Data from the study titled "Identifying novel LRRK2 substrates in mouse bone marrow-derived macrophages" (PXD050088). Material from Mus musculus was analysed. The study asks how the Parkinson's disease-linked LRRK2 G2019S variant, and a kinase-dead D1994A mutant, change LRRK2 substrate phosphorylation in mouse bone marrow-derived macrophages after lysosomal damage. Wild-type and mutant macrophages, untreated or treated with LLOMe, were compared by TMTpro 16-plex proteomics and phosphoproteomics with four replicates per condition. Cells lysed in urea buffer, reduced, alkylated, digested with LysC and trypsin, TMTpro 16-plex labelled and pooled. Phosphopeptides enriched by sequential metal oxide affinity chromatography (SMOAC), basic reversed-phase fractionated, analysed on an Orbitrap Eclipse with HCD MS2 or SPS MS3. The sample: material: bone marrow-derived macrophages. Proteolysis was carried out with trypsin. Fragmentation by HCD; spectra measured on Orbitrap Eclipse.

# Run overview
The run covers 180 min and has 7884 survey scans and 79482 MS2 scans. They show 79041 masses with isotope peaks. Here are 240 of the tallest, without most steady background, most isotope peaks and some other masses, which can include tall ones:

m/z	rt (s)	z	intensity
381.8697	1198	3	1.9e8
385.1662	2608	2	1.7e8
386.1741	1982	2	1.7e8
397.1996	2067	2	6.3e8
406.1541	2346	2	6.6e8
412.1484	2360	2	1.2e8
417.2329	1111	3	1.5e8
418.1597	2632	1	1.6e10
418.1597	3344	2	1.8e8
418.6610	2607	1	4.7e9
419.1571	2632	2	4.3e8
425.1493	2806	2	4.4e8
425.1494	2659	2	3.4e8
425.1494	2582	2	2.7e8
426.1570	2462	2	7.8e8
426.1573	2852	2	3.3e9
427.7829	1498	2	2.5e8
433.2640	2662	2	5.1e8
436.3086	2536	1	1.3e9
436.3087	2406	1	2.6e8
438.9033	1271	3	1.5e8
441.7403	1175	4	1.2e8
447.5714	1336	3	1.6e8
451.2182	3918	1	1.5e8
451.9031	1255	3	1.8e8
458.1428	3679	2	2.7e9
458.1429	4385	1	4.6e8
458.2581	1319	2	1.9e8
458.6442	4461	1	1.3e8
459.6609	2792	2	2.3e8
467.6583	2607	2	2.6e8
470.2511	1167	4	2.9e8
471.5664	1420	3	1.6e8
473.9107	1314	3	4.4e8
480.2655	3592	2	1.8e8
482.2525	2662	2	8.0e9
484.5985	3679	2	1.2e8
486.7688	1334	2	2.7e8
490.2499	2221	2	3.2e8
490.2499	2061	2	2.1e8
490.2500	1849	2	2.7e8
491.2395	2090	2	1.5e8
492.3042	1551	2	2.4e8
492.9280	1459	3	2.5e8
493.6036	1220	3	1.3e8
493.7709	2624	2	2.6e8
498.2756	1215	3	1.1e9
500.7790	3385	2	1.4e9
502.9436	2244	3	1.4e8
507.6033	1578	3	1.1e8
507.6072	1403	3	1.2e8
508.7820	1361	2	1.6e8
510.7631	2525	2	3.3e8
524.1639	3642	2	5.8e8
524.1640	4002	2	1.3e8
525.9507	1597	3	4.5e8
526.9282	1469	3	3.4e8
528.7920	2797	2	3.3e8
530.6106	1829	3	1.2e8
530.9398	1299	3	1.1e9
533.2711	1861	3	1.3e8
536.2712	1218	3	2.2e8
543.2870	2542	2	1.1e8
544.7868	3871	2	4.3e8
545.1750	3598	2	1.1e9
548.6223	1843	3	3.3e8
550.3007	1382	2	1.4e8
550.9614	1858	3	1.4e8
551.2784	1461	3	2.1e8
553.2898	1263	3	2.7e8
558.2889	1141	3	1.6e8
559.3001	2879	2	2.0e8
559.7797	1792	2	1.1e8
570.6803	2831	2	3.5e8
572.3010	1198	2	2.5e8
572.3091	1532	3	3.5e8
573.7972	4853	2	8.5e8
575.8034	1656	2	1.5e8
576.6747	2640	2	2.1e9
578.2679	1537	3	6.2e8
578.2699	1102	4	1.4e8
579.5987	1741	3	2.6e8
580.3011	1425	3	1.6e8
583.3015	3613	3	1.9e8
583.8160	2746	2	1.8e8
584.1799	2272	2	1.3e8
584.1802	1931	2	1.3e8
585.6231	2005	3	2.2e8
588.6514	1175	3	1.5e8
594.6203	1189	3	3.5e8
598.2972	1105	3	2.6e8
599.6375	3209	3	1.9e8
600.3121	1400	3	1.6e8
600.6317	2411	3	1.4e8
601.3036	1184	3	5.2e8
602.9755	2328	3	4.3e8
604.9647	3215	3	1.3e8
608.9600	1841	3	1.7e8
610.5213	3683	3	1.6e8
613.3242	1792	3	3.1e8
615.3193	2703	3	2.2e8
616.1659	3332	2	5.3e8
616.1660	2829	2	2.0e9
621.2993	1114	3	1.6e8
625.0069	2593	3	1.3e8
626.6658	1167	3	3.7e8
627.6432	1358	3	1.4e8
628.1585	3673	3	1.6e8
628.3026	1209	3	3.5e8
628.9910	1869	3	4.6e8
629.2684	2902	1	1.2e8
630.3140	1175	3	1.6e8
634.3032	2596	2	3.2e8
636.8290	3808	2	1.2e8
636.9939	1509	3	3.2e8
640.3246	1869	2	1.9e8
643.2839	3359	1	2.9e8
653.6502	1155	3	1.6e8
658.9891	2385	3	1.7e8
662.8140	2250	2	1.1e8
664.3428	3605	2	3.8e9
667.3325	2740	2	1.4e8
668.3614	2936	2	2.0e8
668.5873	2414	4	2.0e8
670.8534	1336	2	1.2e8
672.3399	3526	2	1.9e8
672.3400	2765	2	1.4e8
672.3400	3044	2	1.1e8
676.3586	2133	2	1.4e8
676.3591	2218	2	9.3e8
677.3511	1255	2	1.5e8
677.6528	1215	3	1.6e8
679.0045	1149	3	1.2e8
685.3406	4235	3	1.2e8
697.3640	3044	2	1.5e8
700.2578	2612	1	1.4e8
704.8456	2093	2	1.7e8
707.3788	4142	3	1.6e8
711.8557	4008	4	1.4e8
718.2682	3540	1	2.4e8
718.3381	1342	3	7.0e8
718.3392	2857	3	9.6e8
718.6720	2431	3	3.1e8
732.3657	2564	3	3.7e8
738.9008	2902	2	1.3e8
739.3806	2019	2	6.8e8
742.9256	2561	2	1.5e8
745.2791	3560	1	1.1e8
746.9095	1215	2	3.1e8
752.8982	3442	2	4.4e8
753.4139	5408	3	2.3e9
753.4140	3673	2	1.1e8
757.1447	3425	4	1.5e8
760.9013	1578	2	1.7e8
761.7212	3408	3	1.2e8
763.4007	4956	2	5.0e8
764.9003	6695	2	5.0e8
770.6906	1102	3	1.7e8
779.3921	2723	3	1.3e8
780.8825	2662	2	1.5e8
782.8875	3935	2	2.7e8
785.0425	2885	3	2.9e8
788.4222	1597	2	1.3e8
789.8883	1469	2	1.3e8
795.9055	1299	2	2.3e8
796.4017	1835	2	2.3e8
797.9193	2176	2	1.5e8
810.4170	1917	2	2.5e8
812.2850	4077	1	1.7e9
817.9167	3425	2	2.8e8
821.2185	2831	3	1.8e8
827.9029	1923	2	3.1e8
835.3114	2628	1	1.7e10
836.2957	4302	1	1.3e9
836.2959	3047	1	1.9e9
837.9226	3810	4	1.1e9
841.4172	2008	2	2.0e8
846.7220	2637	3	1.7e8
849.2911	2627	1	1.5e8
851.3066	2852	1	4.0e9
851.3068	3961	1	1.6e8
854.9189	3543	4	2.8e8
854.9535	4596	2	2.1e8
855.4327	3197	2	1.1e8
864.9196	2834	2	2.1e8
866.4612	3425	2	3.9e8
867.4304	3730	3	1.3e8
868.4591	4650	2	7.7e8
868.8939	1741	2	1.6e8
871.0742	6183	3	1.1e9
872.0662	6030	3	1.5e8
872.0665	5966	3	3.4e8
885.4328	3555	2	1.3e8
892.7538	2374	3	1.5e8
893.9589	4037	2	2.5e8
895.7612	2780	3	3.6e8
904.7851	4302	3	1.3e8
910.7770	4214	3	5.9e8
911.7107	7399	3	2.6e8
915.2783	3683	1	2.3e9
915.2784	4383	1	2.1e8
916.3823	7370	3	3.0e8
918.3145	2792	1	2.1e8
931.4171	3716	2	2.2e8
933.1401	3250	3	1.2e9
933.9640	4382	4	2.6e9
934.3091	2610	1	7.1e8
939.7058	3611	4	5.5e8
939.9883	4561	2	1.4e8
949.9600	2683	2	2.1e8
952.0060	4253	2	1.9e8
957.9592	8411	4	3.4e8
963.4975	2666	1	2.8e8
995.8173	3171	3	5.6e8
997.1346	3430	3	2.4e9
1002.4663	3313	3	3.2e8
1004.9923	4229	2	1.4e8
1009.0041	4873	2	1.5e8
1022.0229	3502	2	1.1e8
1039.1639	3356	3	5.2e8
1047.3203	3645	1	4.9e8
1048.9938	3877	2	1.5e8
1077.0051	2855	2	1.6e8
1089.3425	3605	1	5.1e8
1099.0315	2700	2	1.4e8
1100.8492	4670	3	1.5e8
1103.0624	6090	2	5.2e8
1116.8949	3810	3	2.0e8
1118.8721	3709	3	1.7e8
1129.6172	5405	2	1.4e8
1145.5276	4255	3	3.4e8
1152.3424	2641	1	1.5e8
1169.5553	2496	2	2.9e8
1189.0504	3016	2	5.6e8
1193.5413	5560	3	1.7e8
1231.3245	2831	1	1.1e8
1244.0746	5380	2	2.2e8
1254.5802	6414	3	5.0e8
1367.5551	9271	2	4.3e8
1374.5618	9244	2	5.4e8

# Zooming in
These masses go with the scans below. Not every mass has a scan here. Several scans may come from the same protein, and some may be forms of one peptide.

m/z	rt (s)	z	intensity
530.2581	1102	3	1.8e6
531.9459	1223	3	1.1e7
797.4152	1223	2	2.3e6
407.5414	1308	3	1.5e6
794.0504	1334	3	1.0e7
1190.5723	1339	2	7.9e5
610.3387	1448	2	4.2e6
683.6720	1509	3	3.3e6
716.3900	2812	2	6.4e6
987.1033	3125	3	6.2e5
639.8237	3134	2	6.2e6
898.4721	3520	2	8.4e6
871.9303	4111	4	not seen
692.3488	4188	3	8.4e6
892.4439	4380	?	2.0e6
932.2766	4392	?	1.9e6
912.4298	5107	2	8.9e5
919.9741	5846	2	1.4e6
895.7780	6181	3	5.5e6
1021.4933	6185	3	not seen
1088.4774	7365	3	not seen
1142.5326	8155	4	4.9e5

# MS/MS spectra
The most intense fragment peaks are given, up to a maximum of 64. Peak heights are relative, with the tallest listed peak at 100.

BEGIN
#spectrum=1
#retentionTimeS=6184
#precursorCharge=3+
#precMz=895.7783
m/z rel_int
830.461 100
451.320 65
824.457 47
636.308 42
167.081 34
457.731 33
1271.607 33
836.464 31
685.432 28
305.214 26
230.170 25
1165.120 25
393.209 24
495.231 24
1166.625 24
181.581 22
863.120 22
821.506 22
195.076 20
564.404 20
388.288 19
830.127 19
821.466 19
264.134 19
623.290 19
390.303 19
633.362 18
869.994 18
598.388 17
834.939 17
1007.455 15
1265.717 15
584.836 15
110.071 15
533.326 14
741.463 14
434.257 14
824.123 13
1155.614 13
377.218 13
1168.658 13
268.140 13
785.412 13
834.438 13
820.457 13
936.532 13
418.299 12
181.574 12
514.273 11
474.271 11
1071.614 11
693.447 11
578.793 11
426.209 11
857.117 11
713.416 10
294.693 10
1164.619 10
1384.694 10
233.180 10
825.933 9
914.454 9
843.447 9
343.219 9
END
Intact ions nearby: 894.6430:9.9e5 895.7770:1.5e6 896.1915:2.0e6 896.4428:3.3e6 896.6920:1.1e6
Fragment annotation: y1 +K[TMTpro] (451.32) | y2 +L (564.40) | b1 +[TMTpro]-L (418.30) | b2 +D (533.33) | b4 +HD (785.41) | b4²⁺ (393.21) | a1 (390.30) | precursor-H3PO4³⁺ (863.12) | Imm-H (110.07) | whole tag (305.21)
Suggested sequence: [TMTpro]-LDHDC[Carbamidomethyl]SRY[Phospho]FSVIEDLK[TMTpro]
Certainty: very low, 30%
Not ruled out: [TMTpro]-LDHDC[Carbamidomethyl]SRYFS[Phospho]VIEDLK[TMTpro] (very low, 25%); [TMTpro]-LDHDC[Carbamidomethyl]S[Phospho]RYFSVIEDLK[TMTpro] (very low, 20%)
From: Keratin, type I cytoskeletal 26 (Krt26, Q3TRJ4) (or a close relative), a common contaminant, if the peptide is right

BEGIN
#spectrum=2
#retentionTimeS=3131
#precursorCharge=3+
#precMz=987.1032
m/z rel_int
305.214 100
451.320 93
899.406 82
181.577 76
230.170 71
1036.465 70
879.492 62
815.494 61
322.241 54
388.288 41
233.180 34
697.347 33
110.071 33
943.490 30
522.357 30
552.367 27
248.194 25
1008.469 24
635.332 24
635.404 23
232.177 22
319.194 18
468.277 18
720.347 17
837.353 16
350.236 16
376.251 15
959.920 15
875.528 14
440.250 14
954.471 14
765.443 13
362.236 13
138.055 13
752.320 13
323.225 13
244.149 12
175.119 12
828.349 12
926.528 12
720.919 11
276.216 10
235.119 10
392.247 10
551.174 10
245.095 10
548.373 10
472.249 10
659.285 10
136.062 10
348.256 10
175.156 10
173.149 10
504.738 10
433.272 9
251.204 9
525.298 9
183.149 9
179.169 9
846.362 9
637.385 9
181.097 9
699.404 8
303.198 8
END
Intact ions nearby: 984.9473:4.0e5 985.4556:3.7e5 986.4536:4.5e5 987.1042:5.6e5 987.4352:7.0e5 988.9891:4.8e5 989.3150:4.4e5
Fragment annotation: y1 +K[TMTpro] (451.32) | y2 +T (552.37) | y3 +M[Oxidation] (699.40) | y5 +PM[Oxidation] (943.49) | y5²⁺ (472.25) | b1 +[TMTpro]-Y (468.28) | b2 +G (525.30) | b4 +GD (697.35) | b6 +SD (899.41) | b7 +H (1036.47) | y3-CH4SO (635.40) | y5-CH4SO (879.49) | y5-CH4SO²⁺ (440.25) | b10-H3PO4²⁺ (659.29) | b12-H3PO4²⁺ (752.32) | b14-H3PO4²⁺ (846.36) | b16-H3PO4²⁺ (959.92) | a7 (1008.47) | Imm-H (110.07) | whole tag (305.21)
Suggested sequence: [TMTpro]-YGGDSDHPS[Phospho]DGETSVQPM[Oxidation]M[Oxidation]TK[TMTpro]
Certainty: high, 98%
From: Microprocessor complex subunit DGCR8 (Dgcr8, Q9EQM6)

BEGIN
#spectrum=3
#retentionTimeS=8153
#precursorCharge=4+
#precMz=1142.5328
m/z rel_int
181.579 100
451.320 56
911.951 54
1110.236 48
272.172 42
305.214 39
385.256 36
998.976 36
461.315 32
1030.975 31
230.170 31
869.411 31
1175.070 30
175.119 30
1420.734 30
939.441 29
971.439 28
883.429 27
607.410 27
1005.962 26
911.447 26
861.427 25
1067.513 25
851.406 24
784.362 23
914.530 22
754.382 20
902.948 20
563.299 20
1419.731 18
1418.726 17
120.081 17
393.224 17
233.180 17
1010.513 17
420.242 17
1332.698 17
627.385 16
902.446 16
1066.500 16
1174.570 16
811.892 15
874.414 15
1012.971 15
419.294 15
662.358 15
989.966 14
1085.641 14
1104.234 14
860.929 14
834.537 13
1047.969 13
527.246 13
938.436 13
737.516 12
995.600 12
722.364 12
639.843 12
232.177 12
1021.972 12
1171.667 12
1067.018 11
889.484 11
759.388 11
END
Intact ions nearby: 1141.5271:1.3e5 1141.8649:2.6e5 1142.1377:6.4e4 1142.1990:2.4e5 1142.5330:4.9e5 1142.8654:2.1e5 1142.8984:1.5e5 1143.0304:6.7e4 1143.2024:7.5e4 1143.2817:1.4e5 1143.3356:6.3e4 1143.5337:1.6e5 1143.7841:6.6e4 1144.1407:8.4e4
Fragment annotation: y1 +R (175.12) | y3 +FA (393.22) | y6 +FED (784.36) | y7 +V (883.43) | b2 +[TMTpro]-EE (563.30) | b8²⁺ (639.84) | b12²⁺ (860.93) | b13²⁺ +T (911.45) | b16²⁺ +PVD (1067.02) | b18²⁺ +TN (1174.57) | b13-H2O²⁺ (902.45) | Imm-F (120.08) | whole tag (305.21) | b12²⁺ M+1 (861.43) | b13-H2O²⁺ M+1 (902.95) | b13²⁺ M+1 (911.95) | b16²⁺ M+1 (1067.51) | b18²⁺ M+1 (1175.07)
Suggested sequence: [TMTpro]-EEPPHREVPESETPVDTNLIELDT[Phospho]NDDDIVFEDFAR
Certainty: medium, 75%
Not ruled out: [TMTpro]-EEPPHREVPESETPVDT[Phospho]NLIELDTNDDDIVFEDFAR (very low, 10%)
From: Beta-arrestin-1 (Arrb1, Q8BWG8)

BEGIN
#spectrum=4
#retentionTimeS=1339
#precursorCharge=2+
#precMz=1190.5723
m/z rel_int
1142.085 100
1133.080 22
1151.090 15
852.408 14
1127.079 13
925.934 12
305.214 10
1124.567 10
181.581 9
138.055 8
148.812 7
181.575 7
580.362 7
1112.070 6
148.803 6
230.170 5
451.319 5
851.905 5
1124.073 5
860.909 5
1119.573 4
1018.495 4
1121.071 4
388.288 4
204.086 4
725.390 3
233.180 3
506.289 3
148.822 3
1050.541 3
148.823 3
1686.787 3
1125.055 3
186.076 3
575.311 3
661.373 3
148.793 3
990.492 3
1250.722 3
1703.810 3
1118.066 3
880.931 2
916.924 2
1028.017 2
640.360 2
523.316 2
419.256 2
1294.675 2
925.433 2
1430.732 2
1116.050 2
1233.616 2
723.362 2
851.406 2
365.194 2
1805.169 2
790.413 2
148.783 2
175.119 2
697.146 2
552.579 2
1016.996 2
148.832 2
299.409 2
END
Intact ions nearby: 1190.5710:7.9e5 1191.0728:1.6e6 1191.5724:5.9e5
Fragment annotation: y1 +K[TMTpro] (451.32) | y2 +E (580.36) | y7 (1050.54) | b1 +[TMTpro]-N (419.26) | b2 +S (506.29) | b5 +SEE (851.41) | b3-H2O (575.31) | b13-H3PO4²⁺ (851.91) | whole tag (305.21)
Suggested sequence: [TMTpro]-NSSEERS[Phospho]RPNSGDEK[TMTpro]
Certainty: low, 60%
Not ruled out: [TMTpro]-NSSEERSRPNS[Phospho]GDEK[TMTpro] (very low, 25%); [TMTpro]-NSS[Phospho]EERSRPNSGDEK[TMTpro] (very low, 5%)
From: Cytokine-like nuclear factor N-PAC (Glyr1, Q922P9)

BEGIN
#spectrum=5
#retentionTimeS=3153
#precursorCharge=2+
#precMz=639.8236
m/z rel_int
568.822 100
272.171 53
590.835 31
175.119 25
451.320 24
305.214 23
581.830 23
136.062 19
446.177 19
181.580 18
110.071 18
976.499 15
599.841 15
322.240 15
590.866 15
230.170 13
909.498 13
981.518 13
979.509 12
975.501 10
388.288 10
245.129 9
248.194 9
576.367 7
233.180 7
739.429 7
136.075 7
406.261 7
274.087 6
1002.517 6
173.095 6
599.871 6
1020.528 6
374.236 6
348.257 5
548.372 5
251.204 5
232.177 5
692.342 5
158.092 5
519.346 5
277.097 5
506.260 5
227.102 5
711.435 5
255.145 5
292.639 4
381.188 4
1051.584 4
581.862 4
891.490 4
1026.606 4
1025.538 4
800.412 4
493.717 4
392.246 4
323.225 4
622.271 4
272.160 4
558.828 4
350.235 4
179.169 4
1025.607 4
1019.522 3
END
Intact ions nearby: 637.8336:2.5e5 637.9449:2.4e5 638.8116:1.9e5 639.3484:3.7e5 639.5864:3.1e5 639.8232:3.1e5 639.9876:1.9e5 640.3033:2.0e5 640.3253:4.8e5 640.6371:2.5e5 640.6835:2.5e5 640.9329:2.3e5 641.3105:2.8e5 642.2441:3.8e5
Fragment annotation: y1 +R (175.12) | y2 +P (272.17) | b1 +[TMTpro]-T (406.26) | b2 +I (519.35) | b3 +G (576.37) | b4 +Y (739.43) | y1-NH3 (158.09) | y2-NH3 (255.15) | b6-H3PO4 (909.50) | a3 (548.37) | a4 (711.44) | precursor-H3PO4²⁺ (590.84) | Imm-Y (136.08) | whole tag (305.21)
Suggested sequence: [TMTpro]-TIGYTS[Phospho]PR
Certainty: high, 98%
From: Inactive histone-lysine N-methyltransferase 2E (Kmt2e, Q3UG20)

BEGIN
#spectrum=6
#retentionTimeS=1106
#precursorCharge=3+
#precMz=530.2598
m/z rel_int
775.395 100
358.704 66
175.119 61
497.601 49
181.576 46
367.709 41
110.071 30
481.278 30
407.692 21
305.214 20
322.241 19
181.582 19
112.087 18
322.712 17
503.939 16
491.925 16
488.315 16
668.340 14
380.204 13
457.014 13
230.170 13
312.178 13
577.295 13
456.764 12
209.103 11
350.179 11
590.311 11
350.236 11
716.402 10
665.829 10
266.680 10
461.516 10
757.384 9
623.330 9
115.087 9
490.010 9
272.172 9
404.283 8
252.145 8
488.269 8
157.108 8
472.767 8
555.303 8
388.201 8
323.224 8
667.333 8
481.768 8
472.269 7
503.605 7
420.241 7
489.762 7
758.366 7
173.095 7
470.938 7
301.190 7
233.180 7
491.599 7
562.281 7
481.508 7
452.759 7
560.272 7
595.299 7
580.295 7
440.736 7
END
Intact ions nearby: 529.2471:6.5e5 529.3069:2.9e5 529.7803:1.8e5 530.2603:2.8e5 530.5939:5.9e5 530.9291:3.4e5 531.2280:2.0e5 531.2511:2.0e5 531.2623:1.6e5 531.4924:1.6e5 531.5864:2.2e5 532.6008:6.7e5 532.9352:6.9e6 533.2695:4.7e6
Fragment annotation: y1 +R (175.12) | y2 +H (312.18) | y4 +HQ (577.30) | y6 +PT (775.40) | y6²⁺ (388.20) | b2²⁺ +[TMTpro]-AR (266.68) | b3²⁺ +S[Phospho] (350.18) | b4²⁺ +D (407.69) | y1-H2O (157.11) | y4-NH3 (560.27) | y6-H2O (757.38) | y6-NH3 (758.37) | b3-H3PO4²⁺ (301.19) | b4-H3PO4 (716.40) | b4-H3PO4²⁺ (358.70) | b8-H3PO4²⁺ (590.31) | precursor-H3PO4³⁺ (497.60) | Imm-H (110.07) | Imm-R-NH3 (112.09) | whole tag (305.21)
Suggested sequence: [TMTpro]-ARS[Phospho]DPTHQHR
Certainty: high, 99%
From: Dual specificity tyrosine-phosphorylation-regulated kinase 1A (Dyrk1a, Q61214)

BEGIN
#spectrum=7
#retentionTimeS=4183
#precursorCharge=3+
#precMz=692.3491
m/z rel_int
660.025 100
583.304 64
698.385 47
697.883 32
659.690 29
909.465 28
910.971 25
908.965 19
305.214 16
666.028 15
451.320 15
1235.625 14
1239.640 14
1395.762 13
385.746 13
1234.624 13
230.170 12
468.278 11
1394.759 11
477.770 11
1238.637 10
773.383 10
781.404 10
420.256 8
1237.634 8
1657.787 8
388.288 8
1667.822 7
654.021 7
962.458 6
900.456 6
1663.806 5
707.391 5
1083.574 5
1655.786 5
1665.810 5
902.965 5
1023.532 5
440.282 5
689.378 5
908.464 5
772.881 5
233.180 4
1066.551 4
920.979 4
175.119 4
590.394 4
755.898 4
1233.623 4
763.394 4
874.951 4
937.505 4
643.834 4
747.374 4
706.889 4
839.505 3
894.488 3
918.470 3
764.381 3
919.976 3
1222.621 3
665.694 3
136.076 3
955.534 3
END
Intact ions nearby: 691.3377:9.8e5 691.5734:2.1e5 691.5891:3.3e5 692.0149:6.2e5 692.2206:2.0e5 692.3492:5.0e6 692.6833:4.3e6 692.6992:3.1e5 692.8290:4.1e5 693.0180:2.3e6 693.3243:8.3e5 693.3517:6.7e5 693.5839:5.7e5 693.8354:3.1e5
Fragment annotation: y1 +K[TMTpro] (451.32) | y3²⁺ +YR (385.75) | b1 +[TMTpro]-Y (468.28) | b2 +D (583.30) | b4 +PT (781.40) | b5 +I (894.49) | b6 +E (1023.53) | y2-NH3 (590.39) | y4-H3PO4 (839.51) | y4-H3PO4²⁺ (420.26) | y5-H3PO4²⁺ (477.77) | y6-H3PO4 (1083.57) | y9-H3PO4 (1394.76) | y9-H3PO4²⁺ (697.88) | b4-H2O (763.39) | a1 (440.28) | precursor-H3PO4³⁺ (659.69) | Imm-Y (136.08) | whole tag (305.21) | y9-H3PO4²⁺ M+1 (698.39) | y9-H3PO4 M+1 (1395.76)
Suggested sequence: [TMTpro]-YDPTIEDS[Phospho]YRK[TMTpro]
Certainty: high, 99%
From: Ras-related protein Rap-1A (Rap1a, P62835) (or a close relative)

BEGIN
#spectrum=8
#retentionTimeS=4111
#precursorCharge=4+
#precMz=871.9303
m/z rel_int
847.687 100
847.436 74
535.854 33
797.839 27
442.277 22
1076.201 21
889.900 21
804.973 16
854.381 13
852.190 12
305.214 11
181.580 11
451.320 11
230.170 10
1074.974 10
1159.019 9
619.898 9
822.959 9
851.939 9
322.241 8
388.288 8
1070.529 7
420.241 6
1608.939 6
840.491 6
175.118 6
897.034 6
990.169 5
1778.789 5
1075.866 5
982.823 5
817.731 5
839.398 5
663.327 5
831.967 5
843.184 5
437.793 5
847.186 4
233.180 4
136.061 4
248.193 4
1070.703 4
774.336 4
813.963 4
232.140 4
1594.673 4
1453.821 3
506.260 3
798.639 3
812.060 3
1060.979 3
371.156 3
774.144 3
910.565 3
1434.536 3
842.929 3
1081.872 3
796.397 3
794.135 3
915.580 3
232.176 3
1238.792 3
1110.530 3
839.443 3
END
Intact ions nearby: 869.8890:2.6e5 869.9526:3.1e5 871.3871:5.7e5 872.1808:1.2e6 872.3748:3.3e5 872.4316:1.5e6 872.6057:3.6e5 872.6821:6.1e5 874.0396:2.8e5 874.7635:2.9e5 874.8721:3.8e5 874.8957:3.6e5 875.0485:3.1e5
Fragment annotation: y1 +R (175.12) | y2 +G (232.14) | y4 +PL (442.28) | y5²⁺ +K[TMTpro] (437.79) | y7 +PV (1070.70) | y7²⁺ (535.85) | b1 +[TMTpro]-D (420.24) | b3 +NE (663.33) | b10 (1594.67) | b10²⁺ (797.84) | b11²⁺ +L (854.38) | b12 +A (1778.79) | b12²⁺ (889.90) | b16²⁺ (1074.97) | y9-H3PO4 (1238.79) | y9-H3PO4²⁺ (619.90) | y13-H3PO4 (1608.94) | y13-H3PO4²⁺ (804.97) | y14-H3PO4²⁺ (840.49) | y15-H3PO4²⁺ (897.03) | b18-H3PO4²⁺ (1159.02) | precursor-H3PO4⁴⁺ (847.44) | internal-PSGE (371.16) | whole tag (305.21) | precursor-H3PO4⁴⁺ M+1 (847.69)
Suggested sequence: [TMTpro]-DNEEREQNC[Carbamidomethyl]DLAPSGEVS[Phospho]PVK[TMTpro]PLGR
Certainty: fairly high, 90%
From: Microprocessor complex subunit DGCR8 (Dgcr8, Q9EQM6)

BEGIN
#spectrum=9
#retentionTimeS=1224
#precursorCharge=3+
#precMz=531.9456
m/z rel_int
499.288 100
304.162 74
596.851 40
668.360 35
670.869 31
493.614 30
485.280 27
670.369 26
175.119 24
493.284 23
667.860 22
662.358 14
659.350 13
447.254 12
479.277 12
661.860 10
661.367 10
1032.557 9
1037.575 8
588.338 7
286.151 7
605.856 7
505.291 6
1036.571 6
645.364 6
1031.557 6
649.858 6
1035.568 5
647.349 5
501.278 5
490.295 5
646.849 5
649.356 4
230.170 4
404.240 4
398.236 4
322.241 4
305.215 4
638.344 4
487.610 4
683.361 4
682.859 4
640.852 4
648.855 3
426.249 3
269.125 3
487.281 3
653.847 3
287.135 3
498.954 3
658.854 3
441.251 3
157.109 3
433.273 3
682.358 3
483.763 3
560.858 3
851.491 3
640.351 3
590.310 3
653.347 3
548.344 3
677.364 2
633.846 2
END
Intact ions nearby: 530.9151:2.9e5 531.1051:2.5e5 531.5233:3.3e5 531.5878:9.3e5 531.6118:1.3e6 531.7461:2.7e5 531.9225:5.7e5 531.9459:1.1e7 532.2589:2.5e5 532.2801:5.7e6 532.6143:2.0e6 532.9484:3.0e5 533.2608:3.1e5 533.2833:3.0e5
Fragment annotation: y1 +R (175.12) | y2 +E (304.16) | y4 +K[TMTpro]D (851.49) | y4²⁺ (426.25) | y5²⁺ +D (483.76) | y1-H2O (157.11) | y2-H2O (286.15) | y2-NH3 (287.14) | b3-H3PO4 (645.36) | b5-H3PO4²⁺ (596.85) | b6-H3PO4²⁺ (661.37) | precursor-H3PO4³⁺ (499.29) | whole tag (305.22)
Suggested sequence: [TMTpro]-S[Phospho]RDK[TMTpro]DER
Certainty: high, 98%
From: U1 small nuclear ribonucleoprotein 70 kDa (Snrnp70, Q62376)

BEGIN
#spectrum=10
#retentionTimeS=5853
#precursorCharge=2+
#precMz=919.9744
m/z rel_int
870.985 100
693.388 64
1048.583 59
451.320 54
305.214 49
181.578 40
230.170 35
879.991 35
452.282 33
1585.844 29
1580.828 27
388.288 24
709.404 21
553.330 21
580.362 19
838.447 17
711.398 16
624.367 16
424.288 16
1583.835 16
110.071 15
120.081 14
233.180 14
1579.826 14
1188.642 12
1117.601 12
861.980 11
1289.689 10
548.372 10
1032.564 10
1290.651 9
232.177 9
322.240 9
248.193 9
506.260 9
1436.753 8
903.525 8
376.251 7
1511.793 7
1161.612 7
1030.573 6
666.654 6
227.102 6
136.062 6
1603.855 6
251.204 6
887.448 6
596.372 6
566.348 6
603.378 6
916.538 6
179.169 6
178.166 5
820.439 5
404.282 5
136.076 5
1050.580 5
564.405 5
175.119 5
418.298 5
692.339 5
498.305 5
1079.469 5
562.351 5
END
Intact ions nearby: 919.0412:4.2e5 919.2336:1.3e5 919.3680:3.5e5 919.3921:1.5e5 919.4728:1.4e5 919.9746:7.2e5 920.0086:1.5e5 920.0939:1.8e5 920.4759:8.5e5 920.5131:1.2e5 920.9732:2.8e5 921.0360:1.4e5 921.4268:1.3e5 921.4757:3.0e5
Fragment annotation: y1 +K[TMTpro] (451.32) | y2 +E (580.36) | y3 +E (709.40) | y4 +E (838.45) | y6 +PL (1048.58) | b1 +[TMTpro]-F (452.28) | b2 +T (553.33) | b3 +A (624.37) | y2-H2O (562.35) | y4-H2O (820.44) | y6-H2O (1030.57) | y7-H3PO4 (1117.60) | y8-H3PO4 (1188.64) | y9-H3PO4 (1289.69) | b4-H3PO4 (693.39) | b6-H3PO4 (903.53) | b7-H3PO4 (1032.56) | b8-H3PO4 (1161.61) | b9-H3PO4 (1290.65) | a1 (424.29) | a3 (596.37) | precursor-H3PO4²⁺ (870.99) | Imm-F (120.08) | whole tag (305.21)
Suggested sequence: [TMTpro]-FTAS[Phospho]PLEEEK[TMTpro]
Certainty: high, 99%
From: Biliverdin reductase A (Blvra, Q9CY64)

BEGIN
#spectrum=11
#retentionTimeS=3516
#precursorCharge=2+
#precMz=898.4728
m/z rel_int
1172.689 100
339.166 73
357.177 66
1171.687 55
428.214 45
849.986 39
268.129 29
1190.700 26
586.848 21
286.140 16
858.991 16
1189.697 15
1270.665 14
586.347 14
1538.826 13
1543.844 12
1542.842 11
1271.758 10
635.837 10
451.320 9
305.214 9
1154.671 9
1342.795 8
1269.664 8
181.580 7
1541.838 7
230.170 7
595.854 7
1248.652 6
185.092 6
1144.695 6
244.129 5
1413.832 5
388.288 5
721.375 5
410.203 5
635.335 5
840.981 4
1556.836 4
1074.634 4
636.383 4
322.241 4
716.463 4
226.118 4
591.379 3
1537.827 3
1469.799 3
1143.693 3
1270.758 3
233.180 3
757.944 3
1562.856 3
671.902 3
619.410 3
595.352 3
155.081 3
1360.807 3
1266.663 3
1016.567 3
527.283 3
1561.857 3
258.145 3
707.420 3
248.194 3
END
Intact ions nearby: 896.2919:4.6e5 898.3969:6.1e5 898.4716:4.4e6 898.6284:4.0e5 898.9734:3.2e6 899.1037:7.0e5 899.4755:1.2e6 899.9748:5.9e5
Fragment annotation: y1 +K[TMTpro] (451.32) | y10 (1269.66) | y10²⁺ (635.34) | b2 +[Acetyl]-AA (185.09) | b3 +T (286.14) | b4 +A (357.18) | b5 +A (428.21) | b6 +V (527.28) | y3-H3PO4 (591.38) | y9-H3PO4 (1074.63) | y10-H3PO4 (1171.69) | y10-H3PO4²⁺ (586.35) | y11-H3PO4 (1270.76) | b3-H2O (268.13) | b4-H2O (339.17) | b5-H2O (410.20) | a3 (258.15) | internal-PG (155.08) | internal-PGA (226.12) | internal-ATA (244.13) | whole tag (305.21)
Suggested sequence: [Acetyl]-AATAAVPGAAAGRAS[Phospho]K[TMTpro]
Certainty: high, 99%
From: Translation initiation factor eIF2B subunit epsilon (Eif2b5, Q8CHW4)

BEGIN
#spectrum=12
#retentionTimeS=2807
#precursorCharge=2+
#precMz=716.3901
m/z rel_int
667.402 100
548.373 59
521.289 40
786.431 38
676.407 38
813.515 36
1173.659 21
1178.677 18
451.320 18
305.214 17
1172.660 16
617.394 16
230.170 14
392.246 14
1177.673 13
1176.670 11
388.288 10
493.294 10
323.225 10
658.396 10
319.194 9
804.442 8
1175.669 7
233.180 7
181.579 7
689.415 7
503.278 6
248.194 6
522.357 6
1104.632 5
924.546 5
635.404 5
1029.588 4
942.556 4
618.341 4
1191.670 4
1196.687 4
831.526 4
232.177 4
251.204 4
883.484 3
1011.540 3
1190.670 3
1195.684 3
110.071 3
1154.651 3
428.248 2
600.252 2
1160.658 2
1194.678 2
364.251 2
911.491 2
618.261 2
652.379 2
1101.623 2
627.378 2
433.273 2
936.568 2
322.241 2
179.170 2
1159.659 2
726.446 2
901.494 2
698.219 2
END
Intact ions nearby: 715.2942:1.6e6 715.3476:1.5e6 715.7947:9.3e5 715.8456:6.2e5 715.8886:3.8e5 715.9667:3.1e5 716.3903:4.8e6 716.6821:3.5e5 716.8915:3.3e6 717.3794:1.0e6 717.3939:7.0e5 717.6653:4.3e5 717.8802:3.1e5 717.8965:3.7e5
Fragment annotation: y1 +K[TMTpro] (451.32) | y2 +P (548.37) | y5 +PVS[Phospho] (911.49) | b1 +[TMTpro]-S (392.25) | b2 +E (521.29) | b3 +P (618.34) | y3-H3PO4 (617.39) | y5-H3PO4 (813.52) | y6-H3PO4 (942.56) | b2-H2O (503.28) | b5-H3PO4 (786.43) | b6-H3PO4 (883.48) | a1 (364.25) | a2 (493.29) | precursor-H3PO4²⁺ (667.40) | whole tag (305.21)
Suggested sequence: [TMTpro]-SEPVS[Phospho]PK[TMTpro]
Certainty: high, 99%
From: Chromodomain-helicase-DNA-binding protein 9 (Chd9, Q8BYH8)

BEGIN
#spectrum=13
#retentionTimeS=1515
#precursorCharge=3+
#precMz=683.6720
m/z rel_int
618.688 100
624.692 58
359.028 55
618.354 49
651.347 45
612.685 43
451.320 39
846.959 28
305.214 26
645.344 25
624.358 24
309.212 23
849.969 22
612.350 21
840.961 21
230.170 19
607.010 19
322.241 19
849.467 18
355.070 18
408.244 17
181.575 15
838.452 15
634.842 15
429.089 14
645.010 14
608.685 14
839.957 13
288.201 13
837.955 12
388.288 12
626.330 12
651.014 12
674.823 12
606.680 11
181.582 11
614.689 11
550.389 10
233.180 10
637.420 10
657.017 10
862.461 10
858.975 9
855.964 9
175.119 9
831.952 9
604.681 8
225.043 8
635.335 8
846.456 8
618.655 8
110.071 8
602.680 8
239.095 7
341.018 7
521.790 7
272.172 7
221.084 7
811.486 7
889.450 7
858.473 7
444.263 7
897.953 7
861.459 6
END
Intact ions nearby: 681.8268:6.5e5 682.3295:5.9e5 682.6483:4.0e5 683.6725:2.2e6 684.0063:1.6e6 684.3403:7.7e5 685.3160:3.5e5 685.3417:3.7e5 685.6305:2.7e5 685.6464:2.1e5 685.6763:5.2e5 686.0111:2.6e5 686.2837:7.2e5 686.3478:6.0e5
Fragment annotation: y1 +K[TMTpro] (451.32) | y2 +V (550.39) | y3 +S (637.42) | y5 +SS (811.49) | b2²⁺ +[TMTpro]-RR (309.21) | b4-H3PO4²⁺ (408.24) | precursor-H3PO4³⁺ (651.01) | whole tag (305.21)
Suggested sequence: [TMTpro]-RRES[Phospho]ASS[Phospho]SSSVK[TMTpro]
Certainty: low, 40%
Not ruled out: [TMTpro]-RRES[Phospho]AS[Phospho]SSSSVK[TMTpro] (very low, 30%); [TMTpro]-RRES[Phospho]ASSSS[Phospho]SVK[TMTpro] (very low, 5%)
From: DNA methyltransferase 1-associated protein 1 (Dmap1, Q9JI44), if the peptide is right

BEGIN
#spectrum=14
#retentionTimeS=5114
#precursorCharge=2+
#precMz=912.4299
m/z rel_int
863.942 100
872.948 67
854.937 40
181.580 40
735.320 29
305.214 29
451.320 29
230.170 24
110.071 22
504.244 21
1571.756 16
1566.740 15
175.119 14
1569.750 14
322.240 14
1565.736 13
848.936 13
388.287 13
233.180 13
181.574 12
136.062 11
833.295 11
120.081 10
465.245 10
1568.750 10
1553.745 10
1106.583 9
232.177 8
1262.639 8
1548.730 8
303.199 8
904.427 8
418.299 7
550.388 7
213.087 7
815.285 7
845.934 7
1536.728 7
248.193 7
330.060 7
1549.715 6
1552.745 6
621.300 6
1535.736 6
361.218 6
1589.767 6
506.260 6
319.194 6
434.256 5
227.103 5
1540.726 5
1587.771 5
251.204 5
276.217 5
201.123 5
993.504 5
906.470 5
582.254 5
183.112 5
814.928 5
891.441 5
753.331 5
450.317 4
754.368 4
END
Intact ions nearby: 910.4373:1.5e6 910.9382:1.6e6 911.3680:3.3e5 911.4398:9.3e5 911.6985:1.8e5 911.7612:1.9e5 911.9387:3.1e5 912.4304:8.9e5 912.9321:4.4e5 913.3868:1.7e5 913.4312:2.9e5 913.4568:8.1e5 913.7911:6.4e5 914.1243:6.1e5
Fragment annotation: y1 +R (175.12) | y3 +VS (361.22) | b1 +[TMTpro]-C[Carbamidomethyl] (465.25) | b3-H3PO4 (621.30) | whole tag (305.21)
Suggested sequence: [TMTpro]-C[Carbamidomethyl]SS[Phospho]LSSLSQEVSR
Certainty: low, 40%
Not ruled out: [TMTpro]-C[Carbamidomethyl]S[Phospho]SLSSLSQEVSR (very low, 20%); [TMTpro]-C[Carbamidomethyl]SSLS[Phospho]SLSQEVSR (very low, 15%); [TMTpro]-C[Carbamidomethyl]SSLSS[Phospho]LSQEVSR (very low, 10%)
From: Isoform 2 of Protein transport protein Sec16A (Sec16a, E9QAT4-2)

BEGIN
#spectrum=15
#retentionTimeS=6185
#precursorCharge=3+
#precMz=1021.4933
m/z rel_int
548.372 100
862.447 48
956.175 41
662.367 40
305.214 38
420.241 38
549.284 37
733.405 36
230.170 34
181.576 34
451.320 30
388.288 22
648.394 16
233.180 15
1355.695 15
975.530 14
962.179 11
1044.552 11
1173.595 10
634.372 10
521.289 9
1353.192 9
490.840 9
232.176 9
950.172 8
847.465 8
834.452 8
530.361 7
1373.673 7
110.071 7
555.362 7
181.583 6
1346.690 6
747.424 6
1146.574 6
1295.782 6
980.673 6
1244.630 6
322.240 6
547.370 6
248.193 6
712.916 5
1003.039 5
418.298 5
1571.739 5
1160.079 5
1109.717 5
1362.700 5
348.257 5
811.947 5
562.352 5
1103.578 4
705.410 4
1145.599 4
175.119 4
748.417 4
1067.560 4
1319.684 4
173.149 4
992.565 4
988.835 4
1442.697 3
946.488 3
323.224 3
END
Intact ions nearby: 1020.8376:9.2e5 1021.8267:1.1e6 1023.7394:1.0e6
Fragment annotation: y1 +K[TMTpro] (451.32) | y2 +P (548.37) | y3 +K[TMTpro] (980.67) | y3²⁺ (490.84) | y4 +E (1109.72) | y4²⁺ (555.36) | y6 +GE (1295.78) | y6²⁺ (648.39) | y7²⁺ +E (712.92) | b1 +[TMTpro]-D (420.24) | b2 +E (549.28) | b3 +L (662.37) | b4 +A (733.41) | b5 +E (862.45) | b6 +L (975.53) | y2-H2O (530.36) | y8-H3PO4²⁺ (747.42) | y9-H3PO4²⁺ (811.95) | y10-H3PO4²⁺ (847.47) | b7-H3PO4 (1044.55) | b8-H3PO4 (1173.60) | b9-H3PO4 (1244.63) | b10-H3PO4 (1373.67) | a2 (521.29) | a3 (634.37) | a4 (705.41) | a5 (834.45) | precursor-H3PO4³⁺ (988.84) | internal-EK[TMTpro] (562.35) | internal-GEEK[TMTpro] (748.42) | whole tag (305.21)
Suggested sequence: [TMTpro]-DELAELS[Phospho]EAES[Phospho]EGEEK[TMTpro]PK[TMTpro]
Certainty: high, 99%
From: Chromodomain-helicase-DNA-binding protein 9 (Chd9, Q8BYH8)

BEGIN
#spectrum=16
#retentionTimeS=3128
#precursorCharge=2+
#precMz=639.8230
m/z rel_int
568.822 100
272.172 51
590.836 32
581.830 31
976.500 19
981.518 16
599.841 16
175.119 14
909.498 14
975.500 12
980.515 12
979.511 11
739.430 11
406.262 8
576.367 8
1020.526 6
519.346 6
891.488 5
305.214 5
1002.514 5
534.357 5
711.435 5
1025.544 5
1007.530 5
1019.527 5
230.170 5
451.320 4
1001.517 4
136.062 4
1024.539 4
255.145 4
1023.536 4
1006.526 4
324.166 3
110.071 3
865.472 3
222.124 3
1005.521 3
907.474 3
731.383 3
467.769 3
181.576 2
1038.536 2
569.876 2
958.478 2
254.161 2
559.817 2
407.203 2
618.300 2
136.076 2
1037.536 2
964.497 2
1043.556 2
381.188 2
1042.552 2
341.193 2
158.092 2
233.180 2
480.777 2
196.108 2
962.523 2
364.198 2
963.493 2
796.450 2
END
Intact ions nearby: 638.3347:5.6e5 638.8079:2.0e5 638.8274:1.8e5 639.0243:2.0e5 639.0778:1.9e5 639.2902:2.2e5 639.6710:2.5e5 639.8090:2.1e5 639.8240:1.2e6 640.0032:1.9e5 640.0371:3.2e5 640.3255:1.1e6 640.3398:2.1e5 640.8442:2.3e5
The same precursor as scan 5 and at about the same time. Shared peaks include that scan's b1, b2, b3, b4, y1 and y2.
Fragment annotation: y1 +R (175.12) | y2 +P (272.17) | b1 +[TMTpro]-T (406.26) | b2 +I (519.35) | b3 +G (576.37) | b4 +Y (739.43) | y1-NH3 (158.09) | y2-H2O (254.16) | y2-NH3 (255.15) | y3-H3PO4 (341.19) | b6-H3PO4 (909.50) | a4 (711.44) | precursor-H3PO4²⁺ (590.84) | Imm-Y (136.08) | whole tag (305.21)
Suggested sequence: [TMTpro]-TIGYTS[Phospho]PR
Certainty: high, 99%
From: Inactive histone-lysine N-methyltransferase 2E (Kmt2e, Q3UG20)

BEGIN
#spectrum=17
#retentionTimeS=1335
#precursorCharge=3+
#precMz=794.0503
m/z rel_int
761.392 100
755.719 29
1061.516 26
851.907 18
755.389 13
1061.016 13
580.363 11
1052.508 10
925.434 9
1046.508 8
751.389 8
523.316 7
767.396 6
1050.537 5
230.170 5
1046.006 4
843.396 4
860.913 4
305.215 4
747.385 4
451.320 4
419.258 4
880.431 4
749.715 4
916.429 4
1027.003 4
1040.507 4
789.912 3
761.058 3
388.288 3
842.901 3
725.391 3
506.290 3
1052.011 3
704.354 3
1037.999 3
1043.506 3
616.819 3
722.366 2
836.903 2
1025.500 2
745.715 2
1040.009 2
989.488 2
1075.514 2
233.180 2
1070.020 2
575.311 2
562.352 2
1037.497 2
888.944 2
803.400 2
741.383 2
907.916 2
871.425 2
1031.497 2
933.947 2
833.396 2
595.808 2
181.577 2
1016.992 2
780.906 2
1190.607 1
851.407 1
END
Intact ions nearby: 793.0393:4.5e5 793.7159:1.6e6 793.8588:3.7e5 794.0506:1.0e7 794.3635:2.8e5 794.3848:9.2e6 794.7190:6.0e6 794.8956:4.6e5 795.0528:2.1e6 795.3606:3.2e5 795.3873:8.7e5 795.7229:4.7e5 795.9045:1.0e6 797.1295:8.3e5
Fragment annotation: y1 +K[TMTpro] (451.32) | y2 +E (580.36) | y7 (1050.54) | y10²⁺ +RSR (725.39) | y11²⁺ +E (789.91) | b1 +[TMTpro]-N (419.26) | b2 +S (506.29) | y2-H2O (562.35) | y11-H2O²⁺ (780.91) | y13-H3PO4²⁺ (888.94) | b3-H3PO4 (575.31) | b4-H3PO4 (704.35) | b5-H3PO4 (833.40) | b8-H3PO4²⁺ (616.82) | b10-H3PO4²⁺ (722.37) | b13-H3PO4²⁺ (851.91) | b14-H3PO4²⁺ (916.43) | precursor-H3PO4³⁺ (761.39) | whole tag (305.22)
Suggested sequence: [TMTpro]-NSS[Phospho]EERSRPNSGDEK[TMTpro]
Certainty: medium, 80%
Not ruled out: [TMTpro]-NSSEERS[Phospho]RPNSGDEK[TMTpro] (very low, 20%)
From: Cytokine-like nuclear factor N-PAC (Glyr1, Q922P9)

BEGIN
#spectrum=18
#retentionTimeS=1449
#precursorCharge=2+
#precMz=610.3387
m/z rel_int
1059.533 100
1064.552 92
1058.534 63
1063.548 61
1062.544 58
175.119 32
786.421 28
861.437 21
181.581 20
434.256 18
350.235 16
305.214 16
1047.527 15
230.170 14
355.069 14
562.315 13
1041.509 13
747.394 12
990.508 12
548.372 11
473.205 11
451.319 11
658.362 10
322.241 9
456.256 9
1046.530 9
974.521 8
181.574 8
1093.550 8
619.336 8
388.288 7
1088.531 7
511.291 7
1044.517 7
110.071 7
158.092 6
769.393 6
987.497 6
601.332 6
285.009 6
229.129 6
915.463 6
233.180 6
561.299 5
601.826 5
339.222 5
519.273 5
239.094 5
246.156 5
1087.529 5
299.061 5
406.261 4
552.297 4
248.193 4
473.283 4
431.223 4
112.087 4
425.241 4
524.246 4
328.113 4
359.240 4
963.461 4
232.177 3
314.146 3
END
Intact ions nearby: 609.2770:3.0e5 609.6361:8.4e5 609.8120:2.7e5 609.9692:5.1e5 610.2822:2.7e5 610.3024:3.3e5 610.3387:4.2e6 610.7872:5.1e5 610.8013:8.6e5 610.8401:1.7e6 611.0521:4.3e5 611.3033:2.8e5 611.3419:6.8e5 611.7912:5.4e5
Fragment annotation: y1 +R (175.12) | y2 +A (246.16) | y3 +L (359.24) | y4 +N (473.28) | y6 +GQ (658.36) | y7 +Q (786.42) | b1 +[TMTpro]-E (434.26) | b2 +Q (562.32) | b3 +G (619.34) | b4 +Q (747.39) | b5 +N (861.44) | b6 +L (974.52) | y1-NH3 (158.09) | y2-NH3 (229.13) | y4-NH3 (456.26) | y7-NH3 (769.39) | a1 (406.26) | precursor-NH3²⁺ (601.83) | internal-QGQ (314.15) | Imm-R-NH3 (112.09) | whole tag (305.21)
Suggested sequence: [TMTpro]-EQGQNLAR
Certainty: high, 99%
From: Ras-related protein Rap-1A (Rap1a, P62835) (or a close relative)

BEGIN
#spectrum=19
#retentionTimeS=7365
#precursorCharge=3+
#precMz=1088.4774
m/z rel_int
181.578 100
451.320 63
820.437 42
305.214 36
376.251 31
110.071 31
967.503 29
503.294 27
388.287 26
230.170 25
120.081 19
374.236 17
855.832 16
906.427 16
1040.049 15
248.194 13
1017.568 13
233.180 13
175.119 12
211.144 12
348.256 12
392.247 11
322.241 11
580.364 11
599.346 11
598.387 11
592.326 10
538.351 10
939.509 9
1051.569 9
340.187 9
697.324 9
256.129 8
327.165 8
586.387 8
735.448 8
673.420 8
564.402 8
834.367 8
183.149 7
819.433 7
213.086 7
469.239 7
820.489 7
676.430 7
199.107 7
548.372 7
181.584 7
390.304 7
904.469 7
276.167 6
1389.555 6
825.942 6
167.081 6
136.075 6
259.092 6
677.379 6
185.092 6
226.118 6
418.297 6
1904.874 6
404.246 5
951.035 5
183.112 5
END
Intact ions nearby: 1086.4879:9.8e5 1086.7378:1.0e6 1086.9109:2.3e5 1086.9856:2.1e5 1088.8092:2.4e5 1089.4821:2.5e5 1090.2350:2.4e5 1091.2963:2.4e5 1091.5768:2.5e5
Fragment annotation: y1 +K[TMTpro] (451.32) | y2 +E (580.36) | b1 +[TMTpro]-S (392.25) | b3 +AE (592.33) | b5 +LD (820.44) | b6 +F (967.50) | y3-H2O (677.38) | a6 (939.51) | internal-PLE (340.19) | Imm-F (120.08) | whole tag (305.21)
Suggested sequence: [TMTpro]-SAELDFPLEEPDSM[Oxidation]GGDS[Phospho]GSM[Oxidation]DEK[TMTpro]
Certainty: very low, 30%
Not ruled out: [TMTpro]-SAELDFPLEEPDSM[Oxidation]GGDSGS[Phospho]M[Oxidation]DEK[TMTpro] (very low, 25%); [TMTpro]-SAELDFPLEEPDS[Phospho]M[Oxidation]GGDSGSM[Oxidation]DEK[TMTpro] (very low, 25%)
From: Microprocessor complex subunit DGCR8 (Dgcr8, Q9EQM6)

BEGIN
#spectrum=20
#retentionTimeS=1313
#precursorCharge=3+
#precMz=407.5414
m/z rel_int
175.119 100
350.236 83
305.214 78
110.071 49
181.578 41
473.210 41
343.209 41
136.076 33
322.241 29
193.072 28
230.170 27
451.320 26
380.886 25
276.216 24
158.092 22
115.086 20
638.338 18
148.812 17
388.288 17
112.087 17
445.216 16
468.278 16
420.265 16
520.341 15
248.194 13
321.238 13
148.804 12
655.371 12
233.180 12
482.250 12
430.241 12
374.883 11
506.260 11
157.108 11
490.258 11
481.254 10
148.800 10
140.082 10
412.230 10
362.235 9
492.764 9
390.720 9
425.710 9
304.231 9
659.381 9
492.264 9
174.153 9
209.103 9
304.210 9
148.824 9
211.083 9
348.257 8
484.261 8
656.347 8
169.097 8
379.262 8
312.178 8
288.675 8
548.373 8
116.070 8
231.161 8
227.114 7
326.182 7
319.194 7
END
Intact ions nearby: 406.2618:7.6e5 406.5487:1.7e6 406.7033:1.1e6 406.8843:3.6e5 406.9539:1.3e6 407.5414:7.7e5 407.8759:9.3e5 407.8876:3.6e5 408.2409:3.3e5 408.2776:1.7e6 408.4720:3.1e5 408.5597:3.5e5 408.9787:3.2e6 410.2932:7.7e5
Fragment annotation: y1 +R (175.12) | y3 +PA (343.21) | b1 +[TMTpro]-Y (468.28) | y1-H2O (157.11) | y1-NH3 (158.09) | y3-NH3 (326.18) | y4-H3PO4 (412.23) | y6-H3PO4 (655.37) | b4-H3PO4²⁺ (390.72) | precursor-H3PO4³⁺ (374.88) | Imm-R-NH3 (112.09) | Imm-Y (136.08) | whole tag (305.21)
Suggested sequence: [TMTpro]-YSRS[Phospho]PAR
Certainty: medium, 65%
Not ruled out: [TMTpro]-YS[Phospho]RSPAR (very low, 30%)
From: CLK4-associating serine/arginine rich protein (Clasrp, Q8CFC7)

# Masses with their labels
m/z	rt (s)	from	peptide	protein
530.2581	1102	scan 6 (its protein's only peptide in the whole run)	[TMTpro]-ARS[Phospho]DPTHQHR	Dyrk1a (rests on one peptide)
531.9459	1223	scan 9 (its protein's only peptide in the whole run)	[TMTpro]-S[Phospho]RDK[TMTpro]DER	Snrnp70 (rests on one peptide)
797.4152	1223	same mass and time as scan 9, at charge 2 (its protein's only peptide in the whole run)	[TMTpro]-S[Phospho]RDK[TMTpro]DER	Snrnp70 (rests on one peptide)
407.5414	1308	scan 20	[TMTpro]-YSRS[Phospho]PAR (site uncertain)	Clasrp
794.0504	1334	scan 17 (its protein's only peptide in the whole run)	[TMTpro]-NSS[Phospho]EERSRPNSGDEK[TMTpro] (site uncertain)	Glyr1 (rests on one peptide)
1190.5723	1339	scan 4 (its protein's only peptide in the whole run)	[TMTpro]-NSSEERS[Phospho]RPNSGDEK[TMTpro] (site uncertain)	Glyr1 (rests on one peptide)
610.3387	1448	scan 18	[TMTpro]-EQGQNLAR	Rap1a (or a close relative)
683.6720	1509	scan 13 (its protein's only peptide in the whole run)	[TMTpro]-RRES[Phospho]ASS[Phospho]SSSVK[TMTpro] (only a guess)	Dmap1, if the peptide is right (rests on one peptide)
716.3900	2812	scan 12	[TMTpro]-SEPVS[Phospho]PK[TMTpro]	Chd9
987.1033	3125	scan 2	[TMTpro]-YGGDSDHPS[Phospho]DGETSVQPM[Oxidation]M[Oxidation]TK[TMTpro]	Dgcr8
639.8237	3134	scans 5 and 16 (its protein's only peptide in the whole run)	[TMTpro]-TIGYTS[Phospho]PR	Kmt2e (rests on one peptide)
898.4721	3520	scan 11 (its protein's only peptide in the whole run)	[Acetyl]-AATAAVPGAAAGRAS[Phospho]K[TMTpro]	Eif2b5 (rests on one peptide)
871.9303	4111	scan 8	[TMTpro]-DNEEREQNC[Carbamidomethyl]DLAPSGEVS[Phospho]PVK[TMTpro]PLGR	Dgcr8
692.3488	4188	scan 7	[TMTpro]-YDPTIEDS[Phospho]YRK[TMTpro]	Rap1a (or a close relative)
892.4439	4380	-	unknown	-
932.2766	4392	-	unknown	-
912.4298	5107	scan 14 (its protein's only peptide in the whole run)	[TMTpro]-C[Carbamidomethyl]SS[Phospho]LSSLSQEVSR (site uncertain)	Sec16a (rests on one peptide)
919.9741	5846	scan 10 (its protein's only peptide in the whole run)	[TMTpro]-FTAS[Phospho]PLEEEK[TMTpro]	Blvra (rests on one peptide)
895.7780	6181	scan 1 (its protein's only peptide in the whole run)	[TMTpro]-LDHDC[Carbamidomethyl]SRY[Phospho]FSVIEDLK[TMTpro] (only a guess)	Krt26 (or a close relative), a contaminant, if the peptide is right (rests on one peptide)
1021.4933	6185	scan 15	[TMTpro]-DELAELS[Phospho]EAES[Phospho]EGEEK[TMTpro]PK[TMTpro]	Chd9
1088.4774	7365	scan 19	[TMTpro]-SAELDFPLEEPDSM[Oxidation]GGDS[Phospho]GSM[Oxidation]DEK[TMTpro] (site uncertain)	Dgcr8
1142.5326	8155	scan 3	[TMTpro]-EEPPHREVPESETPVDTNLIELDT[Phospho]NDDDIVFEDFAR (site uncertain)	Arrb1

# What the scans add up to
- Scans 2, 8 and 19: 3 peptides of Microprocessor complex subunit DGCR8 (Dgcr8, Q9EQM6). These scans cover residues 267-287 and 360-408 of its 773 residues.
- Scans 7 and 18: 2 peptides of Ras-related protein Rap-1A (Rap1a, P62835). These scans cover residues 32-42 and 129-136 of its 184 residues. Each could also come from a close relative.
- Scans 12 and 15: 2 peptides of Chromodomain-helicase-DNA-binding protein 9 (Chd9, Q8BYH8). These scans cover residues 1461-1478 and 2074-2080 of its 2885 residues.